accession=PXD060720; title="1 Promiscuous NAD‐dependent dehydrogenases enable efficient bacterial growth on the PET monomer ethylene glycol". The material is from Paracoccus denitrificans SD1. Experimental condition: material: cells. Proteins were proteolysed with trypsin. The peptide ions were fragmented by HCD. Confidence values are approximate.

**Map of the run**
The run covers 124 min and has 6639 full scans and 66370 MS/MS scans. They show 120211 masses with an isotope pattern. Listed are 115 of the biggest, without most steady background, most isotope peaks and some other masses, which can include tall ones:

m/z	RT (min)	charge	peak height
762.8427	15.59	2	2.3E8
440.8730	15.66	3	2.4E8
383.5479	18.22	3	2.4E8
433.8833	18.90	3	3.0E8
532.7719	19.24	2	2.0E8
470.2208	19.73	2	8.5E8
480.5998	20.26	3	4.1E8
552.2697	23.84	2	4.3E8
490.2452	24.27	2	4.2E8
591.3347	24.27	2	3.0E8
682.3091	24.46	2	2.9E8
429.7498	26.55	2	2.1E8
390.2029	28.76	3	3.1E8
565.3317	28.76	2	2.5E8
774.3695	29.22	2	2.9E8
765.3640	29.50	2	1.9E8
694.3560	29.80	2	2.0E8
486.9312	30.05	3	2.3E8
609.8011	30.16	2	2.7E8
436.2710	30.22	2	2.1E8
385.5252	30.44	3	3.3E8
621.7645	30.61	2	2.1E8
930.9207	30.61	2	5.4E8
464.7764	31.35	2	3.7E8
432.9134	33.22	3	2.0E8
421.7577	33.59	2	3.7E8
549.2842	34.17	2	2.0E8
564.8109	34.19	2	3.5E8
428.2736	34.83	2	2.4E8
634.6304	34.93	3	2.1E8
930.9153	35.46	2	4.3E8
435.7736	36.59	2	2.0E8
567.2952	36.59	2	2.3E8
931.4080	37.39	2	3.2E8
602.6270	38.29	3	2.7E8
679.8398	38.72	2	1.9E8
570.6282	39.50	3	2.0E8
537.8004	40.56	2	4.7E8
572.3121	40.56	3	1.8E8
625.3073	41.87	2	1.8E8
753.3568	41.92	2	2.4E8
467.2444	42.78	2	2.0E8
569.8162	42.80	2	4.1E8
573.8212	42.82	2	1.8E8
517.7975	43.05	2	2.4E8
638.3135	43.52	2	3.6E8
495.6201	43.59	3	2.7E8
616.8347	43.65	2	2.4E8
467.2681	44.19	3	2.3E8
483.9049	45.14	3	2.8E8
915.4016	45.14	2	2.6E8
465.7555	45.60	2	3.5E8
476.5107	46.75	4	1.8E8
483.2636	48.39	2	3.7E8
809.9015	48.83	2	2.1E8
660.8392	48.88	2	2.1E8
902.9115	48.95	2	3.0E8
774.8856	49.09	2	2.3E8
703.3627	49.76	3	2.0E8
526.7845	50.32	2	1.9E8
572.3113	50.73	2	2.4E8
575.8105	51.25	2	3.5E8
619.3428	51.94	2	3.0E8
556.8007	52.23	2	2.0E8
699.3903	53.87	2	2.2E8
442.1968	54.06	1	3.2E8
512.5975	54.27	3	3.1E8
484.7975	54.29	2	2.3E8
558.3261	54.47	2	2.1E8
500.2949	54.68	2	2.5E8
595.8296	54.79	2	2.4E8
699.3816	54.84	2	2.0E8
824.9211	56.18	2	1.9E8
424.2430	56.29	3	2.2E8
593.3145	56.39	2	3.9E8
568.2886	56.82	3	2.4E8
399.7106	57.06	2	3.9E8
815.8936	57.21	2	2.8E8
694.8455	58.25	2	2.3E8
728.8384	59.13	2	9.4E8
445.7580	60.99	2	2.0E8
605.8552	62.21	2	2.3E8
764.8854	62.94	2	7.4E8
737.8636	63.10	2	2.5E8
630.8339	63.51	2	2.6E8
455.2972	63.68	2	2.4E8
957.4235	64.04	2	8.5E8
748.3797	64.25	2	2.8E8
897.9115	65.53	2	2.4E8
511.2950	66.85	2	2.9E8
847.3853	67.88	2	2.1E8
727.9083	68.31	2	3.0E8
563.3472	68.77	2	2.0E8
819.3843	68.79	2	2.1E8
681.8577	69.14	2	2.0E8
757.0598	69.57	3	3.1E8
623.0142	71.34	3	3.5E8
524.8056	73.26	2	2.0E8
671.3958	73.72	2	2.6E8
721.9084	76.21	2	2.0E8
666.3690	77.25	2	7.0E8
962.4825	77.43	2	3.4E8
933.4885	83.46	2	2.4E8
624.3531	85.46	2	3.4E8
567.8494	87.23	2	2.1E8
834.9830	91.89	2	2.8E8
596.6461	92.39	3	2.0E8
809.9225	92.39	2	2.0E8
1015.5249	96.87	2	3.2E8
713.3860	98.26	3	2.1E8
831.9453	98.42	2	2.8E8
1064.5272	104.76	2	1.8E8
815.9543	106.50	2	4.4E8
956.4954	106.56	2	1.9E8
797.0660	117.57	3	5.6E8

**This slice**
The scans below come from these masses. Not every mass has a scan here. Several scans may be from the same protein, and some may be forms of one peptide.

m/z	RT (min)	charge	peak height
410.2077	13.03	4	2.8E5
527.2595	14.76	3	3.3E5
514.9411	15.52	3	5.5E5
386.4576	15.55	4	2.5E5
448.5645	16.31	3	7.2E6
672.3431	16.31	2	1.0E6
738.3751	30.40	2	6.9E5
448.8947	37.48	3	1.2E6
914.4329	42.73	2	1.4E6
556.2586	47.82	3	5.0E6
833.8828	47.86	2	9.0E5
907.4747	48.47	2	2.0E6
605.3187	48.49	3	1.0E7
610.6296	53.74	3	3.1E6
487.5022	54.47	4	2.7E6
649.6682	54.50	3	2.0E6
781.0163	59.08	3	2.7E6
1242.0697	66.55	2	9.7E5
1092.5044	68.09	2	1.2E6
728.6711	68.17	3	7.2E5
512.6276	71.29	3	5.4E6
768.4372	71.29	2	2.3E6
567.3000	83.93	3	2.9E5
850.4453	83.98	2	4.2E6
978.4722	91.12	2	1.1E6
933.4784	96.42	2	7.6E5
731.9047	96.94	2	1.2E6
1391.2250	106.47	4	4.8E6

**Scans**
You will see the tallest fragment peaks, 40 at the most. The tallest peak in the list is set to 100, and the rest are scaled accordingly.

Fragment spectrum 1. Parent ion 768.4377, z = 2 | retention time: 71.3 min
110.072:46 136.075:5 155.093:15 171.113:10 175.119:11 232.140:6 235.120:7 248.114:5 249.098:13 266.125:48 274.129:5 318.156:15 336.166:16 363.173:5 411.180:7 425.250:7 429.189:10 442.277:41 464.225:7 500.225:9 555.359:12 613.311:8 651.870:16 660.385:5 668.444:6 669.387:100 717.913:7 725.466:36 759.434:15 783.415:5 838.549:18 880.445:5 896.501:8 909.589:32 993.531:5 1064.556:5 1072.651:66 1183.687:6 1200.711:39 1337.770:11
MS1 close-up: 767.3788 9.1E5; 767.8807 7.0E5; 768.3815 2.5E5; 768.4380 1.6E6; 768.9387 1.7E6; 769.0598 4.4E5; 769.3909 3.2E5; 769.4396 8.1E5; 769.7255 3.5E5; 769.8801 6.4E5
Likeliest peptide: TPHQYALGLIPIGR
Confidence: 0.95
Source protein: Transglycosylase SLT domain-containing protein (Pden_2668, A1B5G1)
Fragment assignments: 175.119: y1; 232.140: y2; 442.277: y4; 555.359: y5; 668.444: y6; 725.466: y7; 838.549: y8; 909.589: y9; 1072.651: y10; 1200.711: y11; 1337.770: y12; 669.387: y12^2+; 717.913: y13^2+; 336.166: b3; 464.225: b4; 425.250: y4-17; 1183.687: y11-17; 318.156: b3-18; 171.113: a2; 759.434: p-18^2+; 235.120: internal PH; 266.125: internal HQ; 429.189: internal HQY; 500.225: internal HQYA; 110.072: immonium H; 136.075: immonium Y

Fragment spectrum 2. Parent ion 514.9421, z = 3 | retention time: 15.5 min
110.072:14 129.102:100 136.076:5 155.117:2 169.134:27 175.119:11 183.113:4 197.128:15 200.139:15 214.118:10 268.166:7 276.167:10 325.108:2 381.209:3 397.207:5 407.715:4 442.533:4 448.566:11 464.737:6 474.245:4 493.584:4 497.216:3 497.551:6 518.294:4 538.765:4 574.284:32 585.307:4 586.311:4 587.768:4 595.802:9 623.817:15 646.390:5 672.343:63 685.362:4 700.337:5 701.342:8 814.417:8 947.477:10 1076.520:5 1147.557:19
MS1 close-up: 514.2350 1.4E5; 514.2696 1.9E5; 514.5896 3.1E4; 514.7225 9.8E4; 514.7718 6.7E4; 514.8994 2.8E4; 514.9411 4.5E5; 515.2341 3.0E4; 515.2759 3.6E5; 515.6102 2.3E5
Likeliest peptide: AKPVAEGEDKLETR
Confidence: 0.99
Source protein: DUF2125 domain-containing protein (Pden_2686, A1B5H9)
Fragment assignments: 175.119: y1; 276.167: y2; 518.294: y4; 646.390: y5; 381.209: y6^2+; 947.477: y8; 474.245: y8^2+; 1076.520: y9; 538.765: y9^2+; 1147.557: y10; 574.284: y10^2+; 623.817: y11^2+; 672.343: y12^2+; 448.566: y12^3+; 200.139: b2; 183.113: b2-17; 169.134: internal PV-28; 197.128: internal PV; 268.166: internal PVA; 397.207: internal PVAE

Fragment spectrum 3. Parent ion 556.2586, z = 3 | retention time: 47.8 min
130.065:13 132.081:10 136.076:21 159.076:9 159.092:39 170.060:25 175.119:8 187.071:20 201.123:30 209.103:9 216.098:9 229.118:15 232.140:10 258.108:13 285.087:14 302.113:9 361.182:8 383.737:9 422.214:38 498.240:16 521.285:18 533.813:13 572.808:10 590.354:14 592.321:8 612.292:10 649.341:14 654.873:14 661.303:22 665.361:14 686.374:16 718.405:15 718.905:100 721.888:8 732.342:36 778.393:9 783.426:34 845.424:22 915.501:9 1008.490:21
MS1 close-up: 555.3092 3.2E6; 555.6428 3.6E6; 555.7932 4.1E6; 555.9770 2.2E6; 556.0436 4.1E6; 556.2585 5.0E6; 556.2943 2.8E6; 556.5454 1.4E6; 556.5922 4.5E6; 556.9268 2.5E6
Likeliest peptide: WDAASQYLAYHEGR
Confidence: 0.99
Source protein: Transglycosylase SLT domain-containing protein (Pden_2668, A1B5G1)
Fragment assignments: 175.119: y1; 232.140: y2; 361.182: y3; 498.240: y4; 661.303: y5; 732.342: y6; 845.424: y7; 1008.490: y8; 612.292: y10^2+; 302.113: b2; 258.108: internal DAA; 136.076: immonium Y; 159.092: immonium W
Probably mixed in: HANVVAGEAGGITQHIGAYQVK (4+, m/z 555.79): 209.103: b2; 422.214: b4; 521.285: b5; 592.321: b6; 649.341: b7; 665.361: y6; 915.501: y8

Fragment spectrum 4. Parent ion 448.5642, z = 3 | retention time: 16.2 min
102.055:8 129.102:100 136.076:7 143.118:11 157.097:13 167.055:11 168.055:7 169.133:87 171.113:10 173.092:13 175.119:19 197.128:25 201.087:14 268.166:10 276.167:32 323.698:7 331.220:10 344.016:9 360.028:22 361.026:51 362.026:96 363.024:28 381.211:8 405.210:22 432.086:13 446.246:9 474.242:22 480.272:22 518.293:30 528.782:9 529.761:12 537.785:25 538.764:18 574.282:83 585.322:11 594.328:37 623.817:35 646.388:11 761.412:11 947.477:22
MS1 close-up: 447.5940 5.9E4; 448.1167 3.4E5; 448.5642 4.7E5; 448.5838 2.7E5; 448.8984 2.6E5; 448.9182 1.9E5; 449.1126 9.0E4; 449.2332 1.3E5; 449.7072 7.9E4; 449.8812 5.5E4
Against scan 2, this peptide measures about 199.13 Da lighter. Recurring here: scan 2's y4, y5, y6^2+, y8, y8^2+, y9^2+, y10^2+ and y11^2+.
Likeliest peptide: PVAEGEDKLETR
Confidence: 0.99
Source protein: DUF2125 domain-containing protein (Pden_2686, A1B5H9)
Fragment assignments: 175.119: y1; 276.167: y2; 405.210: y3; 518.293: y4; 646.388: y5; 323.698: y5^2+; 761.412: y6; 381.211: y6^2+; 947.477: y8; 474.242: y8^2+; 538.764: y9^2+; 574.282: y10^2+; 623.817: y11^2+; 197.128: b2; 268.166: b3; 529.761: y9-18^2+; 169.133: a2; 143.118: internal VA-28; 171.113: internal VA; 173.092: internal AE-28; 201.087: internal AE; 102.055: immonium E

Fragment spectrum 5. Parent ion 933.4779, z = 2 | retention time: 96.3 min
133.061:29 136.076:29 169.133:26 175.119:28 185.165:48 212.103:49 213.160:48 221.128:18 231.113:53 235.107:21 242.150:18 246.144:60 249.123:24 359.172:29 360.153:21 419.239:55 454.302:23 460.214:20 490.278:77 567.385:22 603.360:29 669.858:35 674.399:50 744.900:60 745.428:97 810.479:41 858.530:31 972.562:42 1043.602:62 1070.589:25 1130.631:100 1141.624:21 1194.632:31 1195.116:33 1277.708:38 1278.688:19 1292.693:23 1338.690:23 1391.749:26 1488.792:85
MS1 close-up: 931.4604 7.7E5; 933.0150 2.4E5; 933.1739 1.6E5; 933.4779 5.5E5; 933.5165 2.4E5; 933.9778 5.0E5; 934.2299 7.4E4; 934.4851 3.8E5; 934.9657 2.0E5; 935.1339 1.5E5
Likeliest peptide: FTEPNFSANLAAIAPFR
Confidence: 0.99
Source protein: Aldo/keto reductase (Pden_4574, A1BAU3)
Fragment assignments: 175.119: y1; 419.239: y3; 490.278: y4; 603.360: y5; 674.399: y6; 745.428: y7; 858.530: y8; 972.562: y9; 1043.602: y10; 1130.631: y11; 1277.708: y12; 1391.749: y13; 1488.792: y14; 744.900: y14^2+; 249.123: b2; 231.113: b2-18; 360.153: b3-18; 221.128: a2; 212.103: internal PN; 235.107: internal FS; 359.172: internal PNF

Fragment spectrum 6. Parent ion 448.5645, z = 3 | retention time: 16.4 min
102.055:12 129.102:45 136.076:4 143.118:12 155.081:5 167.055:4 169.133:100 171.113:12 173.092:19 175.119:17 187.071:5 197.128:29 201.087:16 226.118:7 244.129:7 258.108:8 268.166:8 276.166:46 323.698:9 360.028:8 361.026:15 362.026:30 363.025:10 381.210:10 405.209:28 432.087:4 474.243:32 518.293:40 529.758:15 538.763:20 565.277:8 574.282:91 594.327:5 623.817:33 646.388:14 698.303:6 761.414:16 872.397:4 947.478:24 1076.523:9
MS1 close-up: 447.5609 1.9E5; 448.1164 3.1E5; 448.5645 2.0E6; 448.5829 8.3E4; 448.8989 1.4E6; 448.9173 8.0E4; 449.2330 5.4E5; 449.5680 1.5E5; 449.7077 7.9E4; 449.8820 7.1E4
The same precursor as scan 4 and at about the same time. Shared peaks include scan 4's y5^2+, y6, y6^2+, y8, y8^2+, y9^2+, y10^2+ and y11^2+.
Likeliest peptide: PVAEGEDKLETR
Confidence: 0.99
Source protein: DUF2125 domain-containing protein (Pden_2686, A1B5H9)
Fragment assignments: 175.119: y1; 276.166: y2; 405.209: y3; 518.293: y4; 646.388: y5; 323.698: y5^2+; 761.414: y6; 381.210: y6^2+; 947.478: y8; 474.243: y8^2+; 1076.523: y9; 538.763: y9^2+; 574.282: y10^2+; 623.817: y11^2+; 197.128: b2; 268.166: b3; 698.303: b7; 529.758: y9-18^2+; 565.277: y10-18^2+; 169.133: a2; 143.118: internal VA-28; 171.113: internal VA; 173.092: internal AE-28; 187.071: internal EG; 201.087: internal AE; 244.129: internal DK; 258.108: internal AEG; 102.055: immonium E

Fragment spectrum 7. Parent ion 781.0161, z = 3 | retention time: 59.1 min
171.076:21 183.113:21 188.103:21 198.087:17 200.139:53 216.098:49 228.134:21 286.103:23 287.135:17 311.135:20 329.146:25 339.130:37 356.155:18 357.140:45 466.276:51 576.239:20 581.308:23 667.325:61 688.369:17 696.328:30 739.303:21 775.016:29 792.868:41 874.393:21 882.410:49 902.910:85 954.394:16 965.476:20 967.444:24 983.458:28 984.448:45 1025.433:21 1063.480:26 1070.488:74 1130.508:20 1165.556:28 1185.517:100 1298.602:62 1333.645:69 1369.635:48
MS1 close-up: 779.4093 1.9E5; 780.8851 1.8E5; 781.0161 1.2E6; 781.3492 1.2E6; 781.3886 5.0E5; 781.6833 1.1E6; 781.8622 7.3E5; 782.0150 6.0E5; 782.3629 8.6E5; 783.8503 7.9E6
Likeliest peptide: QSSAYGYSQALDSTWDDYRK
Confidence: 0.99
Source protein: Transglycosylase SLT domain-containing protein (Pden_2668, A1B5G1)
Fragment assignments: 466.276: y3; 581.308: y4; 696.328: y5; 882.410: y6; 983.458: y7; 1070.488: y8; 1185.517: y9; 1298.602: y10; 1369.635: y11; 792.868: y13^2+; 874.393: y14^2+; 902.910: y15^2+; 984.448: y16^2+; 1063.480: y18^2+; 216.098: b2; 198.087: b2-18; 286.103: b3-17; 356.155: b4-18; 357.140: b4-17; 576.239: b6-18; 739.303: b7-18; 954.394: b9-18; 1025.433: b10-18; 188.103: a2; 775.016: p-18^3+; 287.135: internal SQA

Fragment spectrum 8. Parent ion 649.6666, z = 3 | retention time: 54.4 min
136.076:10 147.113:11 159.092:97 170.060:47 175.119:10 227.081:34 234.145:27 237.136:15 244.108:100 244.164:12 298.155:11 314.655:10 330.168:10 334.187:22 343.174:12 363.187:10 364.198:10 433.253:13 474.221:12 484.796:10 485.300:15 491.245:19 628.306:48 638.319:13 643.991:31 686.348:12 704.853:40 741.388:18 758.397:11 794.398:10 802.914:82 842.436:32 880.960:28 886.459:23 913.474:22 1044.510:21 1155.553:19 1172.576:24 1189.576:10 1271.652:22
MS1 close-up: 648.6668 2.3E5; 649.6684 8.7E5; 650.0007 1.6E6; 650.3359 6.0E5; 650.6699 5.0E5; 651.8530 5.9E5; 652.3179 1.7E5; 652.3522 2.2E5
Likeliest peptide: WGVPVHVQMATIHQESK
Confidence: 0.99
Source protein: Transglycosylase SLT domain-containing protein (Pden_2668, A1B5G1)
Fragment assignments: 147.113: y1; 234.145: y2; 363.187: y3; 491.245: y4; 628.306: y5; 314.655: y5^2+; 741.388: y6; 842.436: y7; 913.474: y8; 1044.510: y9; 1172.576: y10; 704.853: y12^2+; 802.914: y14^2+; 880.960: y16^2+; 244.108: b2; 343.174: b3; 474.221: y4-17; 1155.553: y10-17; 794.398: y14-17^2+; 886.459: b8-17; 1189.576: b11-17; 643.991: p-17^3+; 237.136: internal VH; 334.187: internal PVH; 433.253: internal VPVH; 159.092: immonium W

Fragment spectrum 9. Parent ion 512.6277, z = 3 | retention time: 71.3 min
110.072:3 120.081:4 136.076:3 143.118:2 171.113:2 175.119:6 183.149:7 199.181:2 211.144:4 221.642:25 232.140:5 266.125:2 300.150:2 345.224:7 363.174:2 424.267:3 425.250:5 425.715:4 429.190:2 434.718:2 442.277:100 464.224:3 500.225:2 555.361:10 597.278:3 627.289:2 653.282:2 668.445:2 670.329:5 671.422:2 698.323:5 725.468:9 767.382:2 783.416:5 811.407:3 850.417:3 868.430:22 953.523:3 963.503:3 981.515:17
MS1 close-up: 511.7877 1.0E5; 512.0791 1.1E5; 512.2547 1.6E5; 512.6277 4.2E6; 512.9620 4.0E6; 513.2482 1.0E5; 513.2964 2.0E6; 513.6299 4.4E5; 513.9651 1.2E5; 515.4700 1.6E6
Same neutral mass as scan 1, at another charge and at about the same time. The peaks in common include that scan's b4, y1, y2, y4, y5, y6 and y7.
Likeliest peptide: TPHQYALGLIPIGR
Confidence: 0.95
Source protein: Transglycosylase SLT domain-containing protein (Pden_2668, A1B5G1)
Fragment assignments: 175.119: y1; 232.140: y2; 345.224: y3; 442.277: y4; 221.642: y4^2+; 555.361: y5; 668.445: y6; 725.468: y7; 464.224: b4; 627.289: b5; 698.323: b6; 811.407: b7; 868.430: b8; 434.718: b8^2+; 981.515: b9; 424.267: y4-18; 425.250: y4-17; 850.417: b8-18; 425.715: b8-18^2+; 963.503: b9-18; 171.113: a2; 670.329: a6; 783.416: a7; 953.523: a9; 183.149: internal IP-28; 211.144: internal IP; 266.125: internal HQ; 363.174: internal PHQ; 429.190: internal HQY; 500.225: internal HQYA; 597.278: internal PHQYA; 110.072: immonium H; 136.076: immonium Y

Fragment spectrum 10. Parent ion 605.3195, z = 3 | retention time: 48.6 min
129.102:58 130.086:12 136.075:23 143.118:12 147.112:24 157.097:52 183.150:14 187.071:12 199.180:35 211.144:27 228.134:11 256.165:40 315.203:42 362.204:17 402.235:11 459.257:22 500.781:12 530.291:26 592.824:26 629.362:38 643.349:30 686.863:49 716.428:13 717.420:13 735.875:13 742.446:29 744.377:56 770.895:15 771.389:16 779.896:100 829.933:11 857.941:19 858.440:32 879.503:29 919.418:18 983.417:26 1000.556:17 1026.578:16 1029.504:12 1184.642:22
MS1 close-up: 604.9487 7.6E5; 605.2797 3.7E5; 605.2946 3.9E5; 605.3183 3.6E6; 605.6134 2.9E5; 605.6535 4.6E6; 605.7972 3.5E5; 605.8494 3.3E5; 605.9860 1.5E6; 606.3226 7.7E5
Likeliest peptide: VGVADSTGTFHIVAGSPAK
Confidence: 0.99
Source protein: DUF2125 domain-containing protein (Pden_2686, A1B5H9)
Fragment assignments: 147.112: y1; 315.203: y3; 402.235: y4; 459.257: y5; 530.291: y6; 629.362: y7; 742.446: y8; 879.503: y9; 1026.578: y10; 1184.642: y12; 592.824: y12^2+; 643.349: y13^2+; 686.863: y14^2+; 744.377: y15^2+; 779.896: y16^2+; 857.941: y18^2+; 157.097: b2; 256.165: b3; 130.086: y1-17; 770.895: y16-18^2+; 771.389: y16-17^2+; 129.102: a2; 187.071: internal AD; 228.134: internal GVA; 858.440: y18^2+ isotope

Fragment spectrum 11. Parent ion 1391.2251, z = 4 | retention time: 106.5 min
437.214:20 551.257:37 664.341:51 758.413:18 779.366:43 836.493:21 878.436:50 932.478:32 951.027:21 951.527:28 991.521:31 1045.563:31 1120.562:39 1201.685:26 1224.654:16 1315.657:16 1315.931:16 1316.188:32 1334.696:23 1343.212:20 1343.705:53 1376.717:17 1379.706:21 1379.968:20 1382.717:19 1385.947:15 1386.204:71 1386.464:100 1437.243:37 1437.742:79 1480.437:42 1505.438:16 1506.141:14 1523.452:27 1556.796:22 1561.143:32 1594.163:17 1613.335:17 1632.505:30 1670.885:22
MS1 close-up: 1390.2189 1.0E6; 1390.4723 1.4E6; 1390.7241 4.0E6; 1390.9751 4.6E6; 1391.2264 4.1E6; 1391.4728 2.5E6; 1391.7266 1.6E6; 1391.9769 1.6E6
Likeliest peptide: no reliable match

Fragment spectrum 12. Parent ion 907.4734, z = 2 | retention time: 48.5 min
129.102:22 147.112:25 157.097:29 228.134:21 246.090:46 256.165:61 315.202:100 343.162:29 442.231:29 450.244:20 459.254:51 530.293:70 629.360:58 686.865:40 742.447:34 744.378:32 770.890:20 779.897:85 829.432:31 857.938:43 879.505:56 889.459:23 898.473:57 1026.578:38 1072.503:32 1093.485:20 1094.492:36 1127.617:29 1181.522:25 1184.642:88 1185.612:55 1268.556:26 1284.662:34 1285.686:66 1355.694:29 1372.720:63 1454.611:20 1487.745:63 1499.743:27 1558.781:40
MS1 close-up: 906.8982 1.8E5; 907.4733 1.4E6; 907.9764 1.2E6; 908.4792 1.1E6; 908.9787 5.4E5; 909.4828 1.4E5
Same neutral mass as scan 10, at another charge and at about the same time. Recurring here: scan 10's y8, y9, y10, y12, y14^2+, y15^2+, y16^2+ and y18^2+.
Likeliest peptide: VGVADSTGTFHIVAGSPAK
Confidence: 0.99
Source protein: DUF2125 domain-containing protein (Pden_2686, A1B5H9)
Fragment assignments: 147.112: y1; 315.202: y3; 459.254: y5; 530.293: y6; 629.360: y7; 742.447: y8; 879.505: y9; 1026.578: y10; 1127.617: y11; 1184.642: y12; 1285.686: y13; 1372.720: y14; 686.865: y14^2+; 1487.745: y15; 744.378: y15^2+; 1558.781: y16; 779.897: y16^2+; 829.432: y17^2+; 857.938: y18^2+; 157.097: b2; 256.165: b3; 442.231: b5; 1072.503: b11; 1284.662: b13; 1355.694: b14; 1499.743: b16; 770.890: y16-18^2+; 129.102: a2; 898.473: p-18^2+; 228.134: internal GVA; 343.162: internal GVAD

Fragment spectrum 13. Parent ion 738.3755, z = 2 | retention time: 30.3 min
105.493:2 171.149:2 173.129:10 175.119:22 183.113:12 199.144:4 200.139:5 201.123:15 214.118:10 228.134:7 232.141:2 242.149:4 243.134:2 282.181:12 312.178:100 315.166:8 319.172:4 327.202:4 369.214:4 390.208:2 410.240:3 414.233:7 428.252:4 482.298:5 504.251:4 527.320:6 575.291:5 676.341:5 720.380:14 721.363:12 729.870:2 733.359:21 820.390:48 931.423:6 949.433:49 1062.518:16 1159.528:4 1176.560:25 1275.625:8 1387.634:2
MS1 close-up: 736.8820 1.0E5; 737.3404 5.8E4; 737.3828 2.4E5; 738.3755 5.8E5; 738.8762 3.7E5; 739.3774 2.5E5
Likeliest peptide: VTVNLESGTANASGR
Confidence: 0.99
Source protein: Lipopolysaccharide export system protein LptA (lptA, A1B599)
Fragment assignments: 175.119: y1; 232.141: y2; 319.172: y3; 390.208: y4; 504.251: y5; 575.291: y6; 676.341: y7; 733.359: y8; 820.390: y9; 949.433: y10; 1062.518: y11; 1176.560: y12; 1275.625: y13; 201.123: b2; 414.233: b4; 527.320: b5; 931.423: y10-18; 1159.528: y12-17; 183.113: b2-18; 282.181: b3-18; 173.129: a2; 729.870: p-17^2+; 200.139: internal NL-28; 214.118: internal VN; 228.134: internal NL; 243.134: internal LE; 315.166: internal TVN; 327.202: internal VNL; 428.252: internal TVNL

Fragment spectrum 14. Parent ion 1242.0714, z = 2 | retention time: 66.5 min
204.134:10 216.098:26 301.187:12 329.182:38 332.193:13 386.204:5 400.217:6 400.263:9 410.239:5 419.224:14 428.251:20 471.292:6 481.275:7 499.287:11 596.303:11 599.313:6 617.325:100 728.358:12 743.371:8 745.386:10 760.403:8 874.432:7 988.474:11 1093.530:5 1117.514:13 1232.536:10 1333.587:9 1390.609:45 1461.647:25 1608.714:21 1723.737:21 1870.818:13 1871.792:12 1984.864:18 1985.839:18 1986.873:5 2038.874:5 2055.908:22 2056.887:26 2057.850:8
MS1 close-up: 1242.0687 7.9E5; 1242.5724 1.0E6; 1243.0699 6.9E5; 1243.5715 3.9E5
Likeliest peptide: SGALVANFDFAGTDENEQPTSGAGK
Confidence: 0.99
Source protein: DUF2125 domain-containing protein (Pden_2686, A1B5H9)
Fragment assignments: 204.134: y2; 332.193: y4; 419.224: y5; 617.325: y7; 745.386: y8; 874.432: y9; 988.474: y10; 1117.514: y11; 1232.536: y12; 1333.587: y13; 1390.609: y14; 1461.647: y15; 1608.714: y16; 1723.737: y17; 1870.818: y18; 1984.864: y19; 2055.908: y20; 216.098: b3; 329.182: b4; 428.251: b5; 499.287: b6; 760.403: b8; 1093.530: b11; 599.313: y7-18; 728.358: y8-17; 2038.874: y20-17; 410.239: b5-18; 481.275: b6-18; 596.303: b7-17; 743.371: b8-17; 301.187: a4; 471.292: a6

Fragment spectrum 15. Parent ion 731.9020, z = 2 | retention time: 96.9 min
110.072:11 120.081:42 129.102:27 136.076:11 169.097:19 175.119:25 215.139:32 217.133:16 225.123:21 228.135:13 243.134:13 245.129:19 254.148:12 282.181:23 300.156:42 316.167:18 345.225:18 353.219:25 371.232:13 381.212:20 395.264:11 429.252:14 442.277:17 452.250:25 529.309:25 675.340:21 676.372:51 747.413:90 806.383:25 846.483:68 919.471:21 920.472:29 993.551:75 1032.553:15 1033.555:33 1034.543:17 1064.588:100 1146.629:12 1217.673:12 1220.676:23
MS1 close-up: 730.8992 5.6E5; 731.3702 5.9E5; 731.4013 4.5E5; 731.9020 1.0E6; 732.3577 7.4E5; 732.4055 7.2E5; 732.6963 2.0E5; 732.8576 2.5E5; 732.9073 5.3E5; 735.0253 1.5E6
Likeliest peptide: ELGVAFVAFSPLGR
Confidence: 0.90
Source protein: Aldo/keto reductase (Pden_4574, A1BAU3)
Fragment assignments: 175.119: y1; 345.225: y3; 442.277: y4; 529.309: y5; 676.372: y6; 747.413: y7; 846.483: y8; 993.551: y9; 1064.588: y10; 1220.676: y12; 243.134: b2; 300.156: b3; 1146.629: y11-17; 225.123: b2-18; 381.212: b4-18; 452.250: b5-18; 215.139: a2; 228.135: internal GVA; 120.081: immonium F

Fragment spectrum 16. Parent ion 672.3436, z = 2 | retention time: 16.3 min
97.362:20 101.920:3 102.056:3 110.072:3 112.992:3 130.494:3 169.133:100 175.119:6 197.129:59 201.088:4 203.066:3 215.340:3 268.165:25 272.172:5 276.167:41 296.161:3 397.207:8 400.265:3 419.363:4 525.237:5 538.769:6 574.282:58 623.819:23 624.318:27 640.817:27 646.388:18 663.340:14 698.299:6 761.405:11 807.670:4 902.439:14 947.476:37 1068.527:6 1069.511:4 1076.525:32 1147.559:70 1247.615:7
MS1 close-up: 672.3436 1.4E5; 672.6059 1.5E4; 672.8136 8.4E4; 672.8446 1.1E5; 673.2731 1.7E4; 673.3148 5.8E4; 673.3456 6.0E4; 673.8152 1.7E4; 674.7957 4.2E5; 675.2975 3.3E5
The same neutral mass as scan 6, at another charge and at about the same time. The peaks in common include that scan's y2, y5, y6, y8, y9, y9^2+, y10^2+ and y11^2+.
Likeliest peptide: PVAEGEDKLETR
Confidence: 0.99
Source protein: DUF2125 domain-containing protein (Pden_2686, A1B5H9)
Fragment assignments: 175.119: y1; 276.167: y2; 646.388: y5; 761.405: y6; 947.476: y8; 1076.525: y9; 538.769: y9^2+; 1147.559: y10; 574.282: y10^2+; 623.819: y11^2+; 197.129: b2; 268.165: b3; 397.207: b4; 698.299: b7; 1068.527: b10; 169.133: a2; 663.340: p-18^2+; 201.088: internal AE; 102.056: immonium E; 624.318: y11^2+ isotope

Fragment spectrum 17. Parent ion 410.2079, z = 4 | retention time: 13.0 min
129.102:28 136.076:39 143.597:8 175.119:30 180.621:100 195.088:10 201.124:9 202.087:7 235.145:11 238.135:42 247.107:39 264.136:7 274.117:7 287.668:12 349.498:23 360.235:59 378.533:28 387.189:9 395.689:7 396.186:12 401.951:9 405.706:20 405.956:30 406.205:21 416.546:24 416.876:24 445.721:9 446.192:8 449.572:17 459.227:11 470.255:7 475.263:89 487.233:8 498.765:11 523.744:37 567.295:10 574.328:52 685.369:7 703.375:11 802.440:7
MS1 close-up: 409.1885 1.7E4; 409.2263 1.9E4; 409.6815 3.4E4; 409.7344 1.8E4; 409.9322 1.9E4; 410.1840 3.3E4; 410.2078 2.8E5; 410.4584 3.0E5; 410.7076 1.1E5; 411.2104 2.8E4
Likeliest peptide: not identified

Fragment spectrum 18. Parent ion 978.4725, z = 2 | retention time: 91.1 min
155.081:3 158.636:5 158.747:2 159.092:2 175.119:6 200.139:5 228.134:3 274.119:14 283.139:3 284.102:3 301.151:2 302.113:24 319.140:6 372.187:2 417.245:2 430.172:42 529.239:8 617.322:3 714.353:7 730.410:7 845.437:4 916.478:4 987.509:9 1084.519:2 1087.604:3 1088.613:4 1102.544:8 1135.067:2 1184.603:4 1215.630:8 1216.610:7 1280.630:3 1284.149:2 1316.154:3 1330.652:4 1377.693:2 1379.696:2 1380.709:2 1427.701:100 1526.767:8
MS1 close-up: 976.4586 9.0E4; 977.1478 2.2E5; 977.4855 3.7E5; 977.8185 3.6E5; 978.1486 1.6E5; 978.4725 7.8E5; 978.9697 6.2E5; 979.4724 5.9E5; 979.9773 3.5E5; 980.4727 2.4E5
Likeliest peptide: DWQVPDLDAADIAEIER
Confidence: 0.99
Source protein: Aldo/keto reductase (Pden_4574, A1BAU3)
Fragment assignments: 175.119: y1; 417.245: y3; 617.322: y5; 730.410: y6; 845.437: y7; 916.478: y8; 987.509: y9; 1102.544: y10; 1215.630: y11; 1330.652: y12; 1427.701: y13; 714.353: y13^2+; 1526.767: y14; 302.113: b2; 430.172: b3; 529.239: b4; 1084.519: y10-18; 284.102: b2-18; 274.119: a2; 200.139: internal QV-28; 228.134: internal QV; 159.092: immonium W

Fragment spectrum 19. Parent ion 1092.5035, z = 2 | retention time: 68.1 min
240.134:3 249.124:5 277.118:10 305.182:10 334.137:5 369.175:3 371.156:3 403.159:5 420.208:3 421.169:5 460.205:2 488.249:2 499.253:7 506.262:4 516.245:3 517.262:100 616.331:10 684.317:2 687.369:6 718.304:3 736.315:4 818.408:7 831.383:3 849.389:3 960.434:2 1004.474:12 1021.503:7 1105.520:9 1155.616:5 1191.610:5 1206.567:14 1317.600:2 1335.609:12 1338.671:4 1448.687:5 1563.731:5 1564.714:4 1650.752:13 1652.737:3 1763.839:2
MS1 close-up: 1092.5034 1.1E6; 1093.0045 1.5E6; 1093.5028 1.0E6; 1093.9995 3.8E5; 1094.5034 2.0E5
Likeliest peptide: FEGSLSDLETTGEMAVPDGTK
Confidence: 0.99
Source protein: DUF2125 domain-containing protein (Pden_2686, A1B5H9)
Fragment assignments: 305.182: y3; 420.208: y4; 517.262: y5; 616.331: y6; 687.369: y7; 818.408: y8; 1004.474: y10; 1105.520: y11; 1206.567: y12; 1335.609: y13; 1448.687: y14; 1563.731: y15; 1650.752: y16; 1763.839: y17; 277.118: b2; 334.137: b3; 421.169: b4; 736.315: b7; 499.253: y5-18; 1317.600: y13-18; 403.159: b4-18; 516.245: b5-18; 718.304: b7-18; 831.383: b8-18; 960.434: b9-18; 249.124: a2; 369.175: internal VPDG; 371.156: internal PDGT

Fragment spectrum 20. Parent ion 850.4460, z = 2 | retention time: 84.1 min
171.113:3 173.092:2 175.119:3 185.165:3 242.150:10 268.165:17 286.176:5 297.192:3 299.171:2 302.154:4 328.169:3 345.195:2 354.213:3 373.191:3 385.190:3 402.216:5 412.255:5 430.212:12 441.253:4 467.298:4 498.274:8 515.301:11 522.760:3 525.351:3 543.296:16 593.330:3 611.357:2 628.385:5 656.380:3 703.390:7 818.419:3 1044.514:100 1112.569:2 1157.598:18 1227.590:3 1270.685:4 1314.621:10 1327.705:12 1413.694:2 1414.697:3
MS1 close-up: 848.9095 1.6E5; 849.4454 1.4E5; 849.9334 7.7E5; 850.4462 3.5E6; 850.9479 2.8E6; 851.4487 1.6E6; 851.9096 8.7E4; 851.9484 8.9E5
Likeliest peptide: LGAMGLIPEDQIMGVR
Confidence: 0.99
Source protein: DUF2125 domain-containing protein (Pden_2686, A1B5H9)
Fragment assignments: 175.119: y1; 703.390: y6; 818.419: y7; 1044.514: y9; 522.760: y9^2+; 1157.598: y10; 1270.685: y11; 1327.705: y12; 171.113: b2; 242.150: b3; 373.191: b4; 430.212: b5; 543.296: b6; 656.380: b7; 345.195: a4; 402.216: a5; 515.301: a6; 628.385: a7; 302.154: internal MGL

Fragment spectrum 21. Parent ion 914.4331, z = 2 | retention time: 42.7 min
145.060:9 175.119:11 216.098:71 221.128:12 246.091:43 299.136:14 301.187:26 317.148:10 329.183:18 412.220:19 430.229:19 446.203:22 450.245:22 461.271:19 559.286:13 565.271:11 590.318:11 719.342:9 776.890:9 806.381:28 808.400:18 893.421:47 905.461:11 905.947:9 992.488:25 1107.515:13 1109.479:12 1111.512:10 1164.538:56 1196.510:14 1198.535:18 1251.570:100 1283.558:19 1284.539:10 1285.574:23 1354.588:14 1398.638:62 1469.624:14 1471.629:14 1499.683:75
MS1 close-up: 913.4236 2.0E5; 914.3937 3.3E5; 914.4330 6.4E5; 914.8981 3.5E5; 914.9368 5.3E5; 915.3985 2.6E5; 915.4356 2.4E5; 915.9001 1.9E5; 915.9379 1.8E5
Likeliest peptide: SGAITFSGDVSSEEGGTVK
Confidence: 0.99
Source protein: DUF2125 domain-containing protein (Pden_2686, A1B5H9)
Fragment assignments: 461.271: y5; 590.318: y6; 806.381: y8; 893.421: y9; 992.488: y10; 1107.515: y11; 1164.538: y12; 1251.570: y13; 1398.638: y14; 1499.683: y15; 145.060: b2; 216.098: b3; 329.183: b4; 430.229: b5; 412.220: b5-18; 559.286: b6-18; 301.187: a4
Probably mixed in: MNIDASSSTDSGVDFGAR (2+, m/z 915.40): 175.119: y1; 246.091: b2; 450.245: y4; 565.271: y5; 808.400: y8; 1198.535: y12; 1471.629: y15

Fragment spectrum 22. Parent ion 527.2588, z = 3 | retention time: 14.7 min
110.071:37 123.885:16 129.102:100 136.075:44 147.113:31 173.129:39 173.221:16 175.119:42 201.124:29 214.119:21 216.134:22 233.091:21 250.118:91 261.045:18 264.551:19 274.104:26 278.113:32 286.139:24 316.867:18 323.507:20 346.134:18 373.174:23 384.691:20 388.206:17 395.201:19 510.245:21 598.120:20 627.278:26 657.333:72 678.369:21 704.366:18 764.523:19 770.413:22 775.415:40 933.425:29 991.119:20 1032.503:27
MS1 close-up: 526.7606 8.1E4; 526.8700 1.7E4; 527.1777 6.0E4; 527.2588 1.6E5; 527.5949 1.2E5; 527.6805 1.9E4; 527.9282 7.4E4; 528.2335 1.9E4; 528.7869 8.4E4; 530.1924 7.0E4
Likeliest peptide: unknown

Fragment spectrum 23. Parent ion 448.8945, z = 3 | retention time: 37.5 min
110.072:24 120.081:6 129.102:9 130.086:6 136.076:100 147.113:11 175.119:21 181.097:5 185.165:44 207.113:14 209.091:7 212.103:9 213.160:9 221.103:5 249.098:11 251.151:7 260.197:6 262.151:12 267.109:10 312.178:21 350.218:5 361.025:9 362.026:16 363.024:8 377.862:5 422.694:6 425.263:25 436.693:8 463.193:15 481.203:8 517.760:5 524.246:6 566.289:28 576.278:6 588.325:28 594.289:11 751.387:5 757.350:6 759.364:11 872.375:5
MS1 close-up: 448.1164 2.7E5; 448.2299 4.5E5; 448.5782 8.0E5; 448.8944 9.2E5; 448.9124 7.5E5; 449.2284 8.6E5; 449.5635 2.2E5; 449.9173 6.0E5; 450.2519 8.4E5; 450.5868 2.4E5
Likeliest peptide: EHVDLYYIHR
Confidence: 0.99
Source protein: Aldo/keto reductase (Pden_4574, A1BAU3)
Fragment assignments: 175.119: y1; 312.178: y2; 425.263: y3; 588.325: y4; 751.387: y5; 267.109: b2; 481.203: b4; 594.289: b5; 757.350: b6; 249.098: b2-18; 463.193: b4-18; 576.278: b5-18; 566.289: a5; 251.151: internal IH; 110.072: immonium H; 136.076: immonium Y

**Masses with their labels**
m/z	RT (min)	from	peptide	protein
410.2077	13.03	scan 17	unlabelled	-
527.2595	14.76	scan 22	unlabelled	-
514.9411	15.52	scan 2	AKPVAEGEDKLETR	DUF2125 domain-containing protein (A1B5H9)
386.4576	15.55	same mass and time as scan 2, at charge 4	AKPVAEGEDKLETR	DUF2125 domain-containing protein (A1B5H9)
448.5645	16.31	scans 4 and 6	PVAEGEDKLETR	DUF2125 domain-containing protein (A1B5H9)
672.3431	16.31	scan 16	PVAEGEDKLETR	DUF2125 domain-containing protein (A1B5H9)
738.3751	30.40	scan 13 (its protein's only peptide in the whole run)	VTVNLESGTANASGR	lptA (rests on one peptide)
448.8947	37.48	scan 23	EHVDLYYIHR	Aldo/keto reductase (A1BAU3)
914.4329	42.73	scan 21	SGAITFSGDVSSEEGGTVK	DUF2125 domain-containing protein (A1B5H9)
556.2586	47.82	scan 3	WDAASQYLAYHEGR	Transglycosylase SLT domain-containing protein (A1B5G1)
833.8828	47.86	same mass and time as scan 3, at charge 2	WDAASQYLAYHEGR	Transglycosylase SLT domain-containing protein (A1B5G1)
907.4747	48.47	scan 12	VGVADSTGTFHIVAGSPAK	DUF2125 domain-containing protein (A1B5H9)
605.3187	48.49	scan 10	VGVADSTGTFHIVAGSPAK	DUF2125 domain-containing protein (A1B5H9)
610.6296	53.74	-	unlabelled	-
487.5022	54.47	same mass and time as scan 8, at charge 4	WGVPVHVQMATIHQESK	Transglycosylase SLT domain-containing protein (A1B5G1)
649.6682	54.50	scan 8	WGVPVHVQMATIHQESK	Transglycosylase SLT domain-containing protein (A1B5G1)
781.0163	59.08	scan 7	QSSAYGYSQALDSTWDDYRK	Transglycosylase SLT domain-containing protein (A1B5G1)
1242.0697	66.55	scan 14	SGALVANFDFAGTDENEQPTSGAGK	DUF2125 domain-containing protein (A1B5H9)
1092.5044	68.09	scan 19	FEGSLSDLETTGEMAVPDGTK	DUF2125 domain-containing protein (A1B5H9)
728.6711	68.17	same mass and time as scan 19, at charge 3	FEGSLSDLETTGEMAVPDGTK	DUF2125 domain-containing protein (A1B5H9)
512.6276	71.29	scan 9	TPHQYALGLIPIGR	Transglycosylase SLT domain-containing protein (A1B5G1)
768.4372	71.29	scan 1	TPHQYALGLIPIGR	Transglycosylase SLT domain-containing protein (A1B5G1)
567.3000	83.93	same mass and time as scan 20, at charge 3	LGAMGLIPEDQIMGVR	DUF2125 domain-containing protein (A1B5H9)
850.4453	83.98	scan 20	LGAMGLIPEDQIMGVR	DUF2125 domain-containing protein (A1B5H9)
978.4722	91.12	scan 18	DWQVPDLDAADIAEIER	Aldo/keto reductase (A1BAU3)
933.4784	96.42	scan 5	FTEPNFSANLAAIAPFR	Aldo/keto reductase (A1BAU3)
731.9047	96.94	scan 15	ELGVAFVAFSPLGR	Aldo/keto reductase (A1BAU3)
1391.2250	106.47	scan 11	unlabelled	-

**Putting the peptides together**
- Scans 1, 3, 7, 8 and 9: 4 peptides of Transglycosylase SLT domain-containing protein (Pden_2668, A1B5G1). These scans cover residues 52-68, 75-108 and 143-156 of its 192 residues.
- Scans 2, 4, 6, 10, 12, 14, 16, 19, 20 and 21: 7 peptides of DUF2125 domain-containing protein (Pden_2686, A1B5H9). These scans cover residues 161-179, 186-225, 246-270, 464-479 and 486-499 of its 516 residues.
- Scans 5, 15, 18 and 23: 4 peptides of Aldo/keto reductase (Pden_4574, A1BAU3). These scans cover residues 108-117, 186-199, 224-240 and 279-295 of its 319 residues.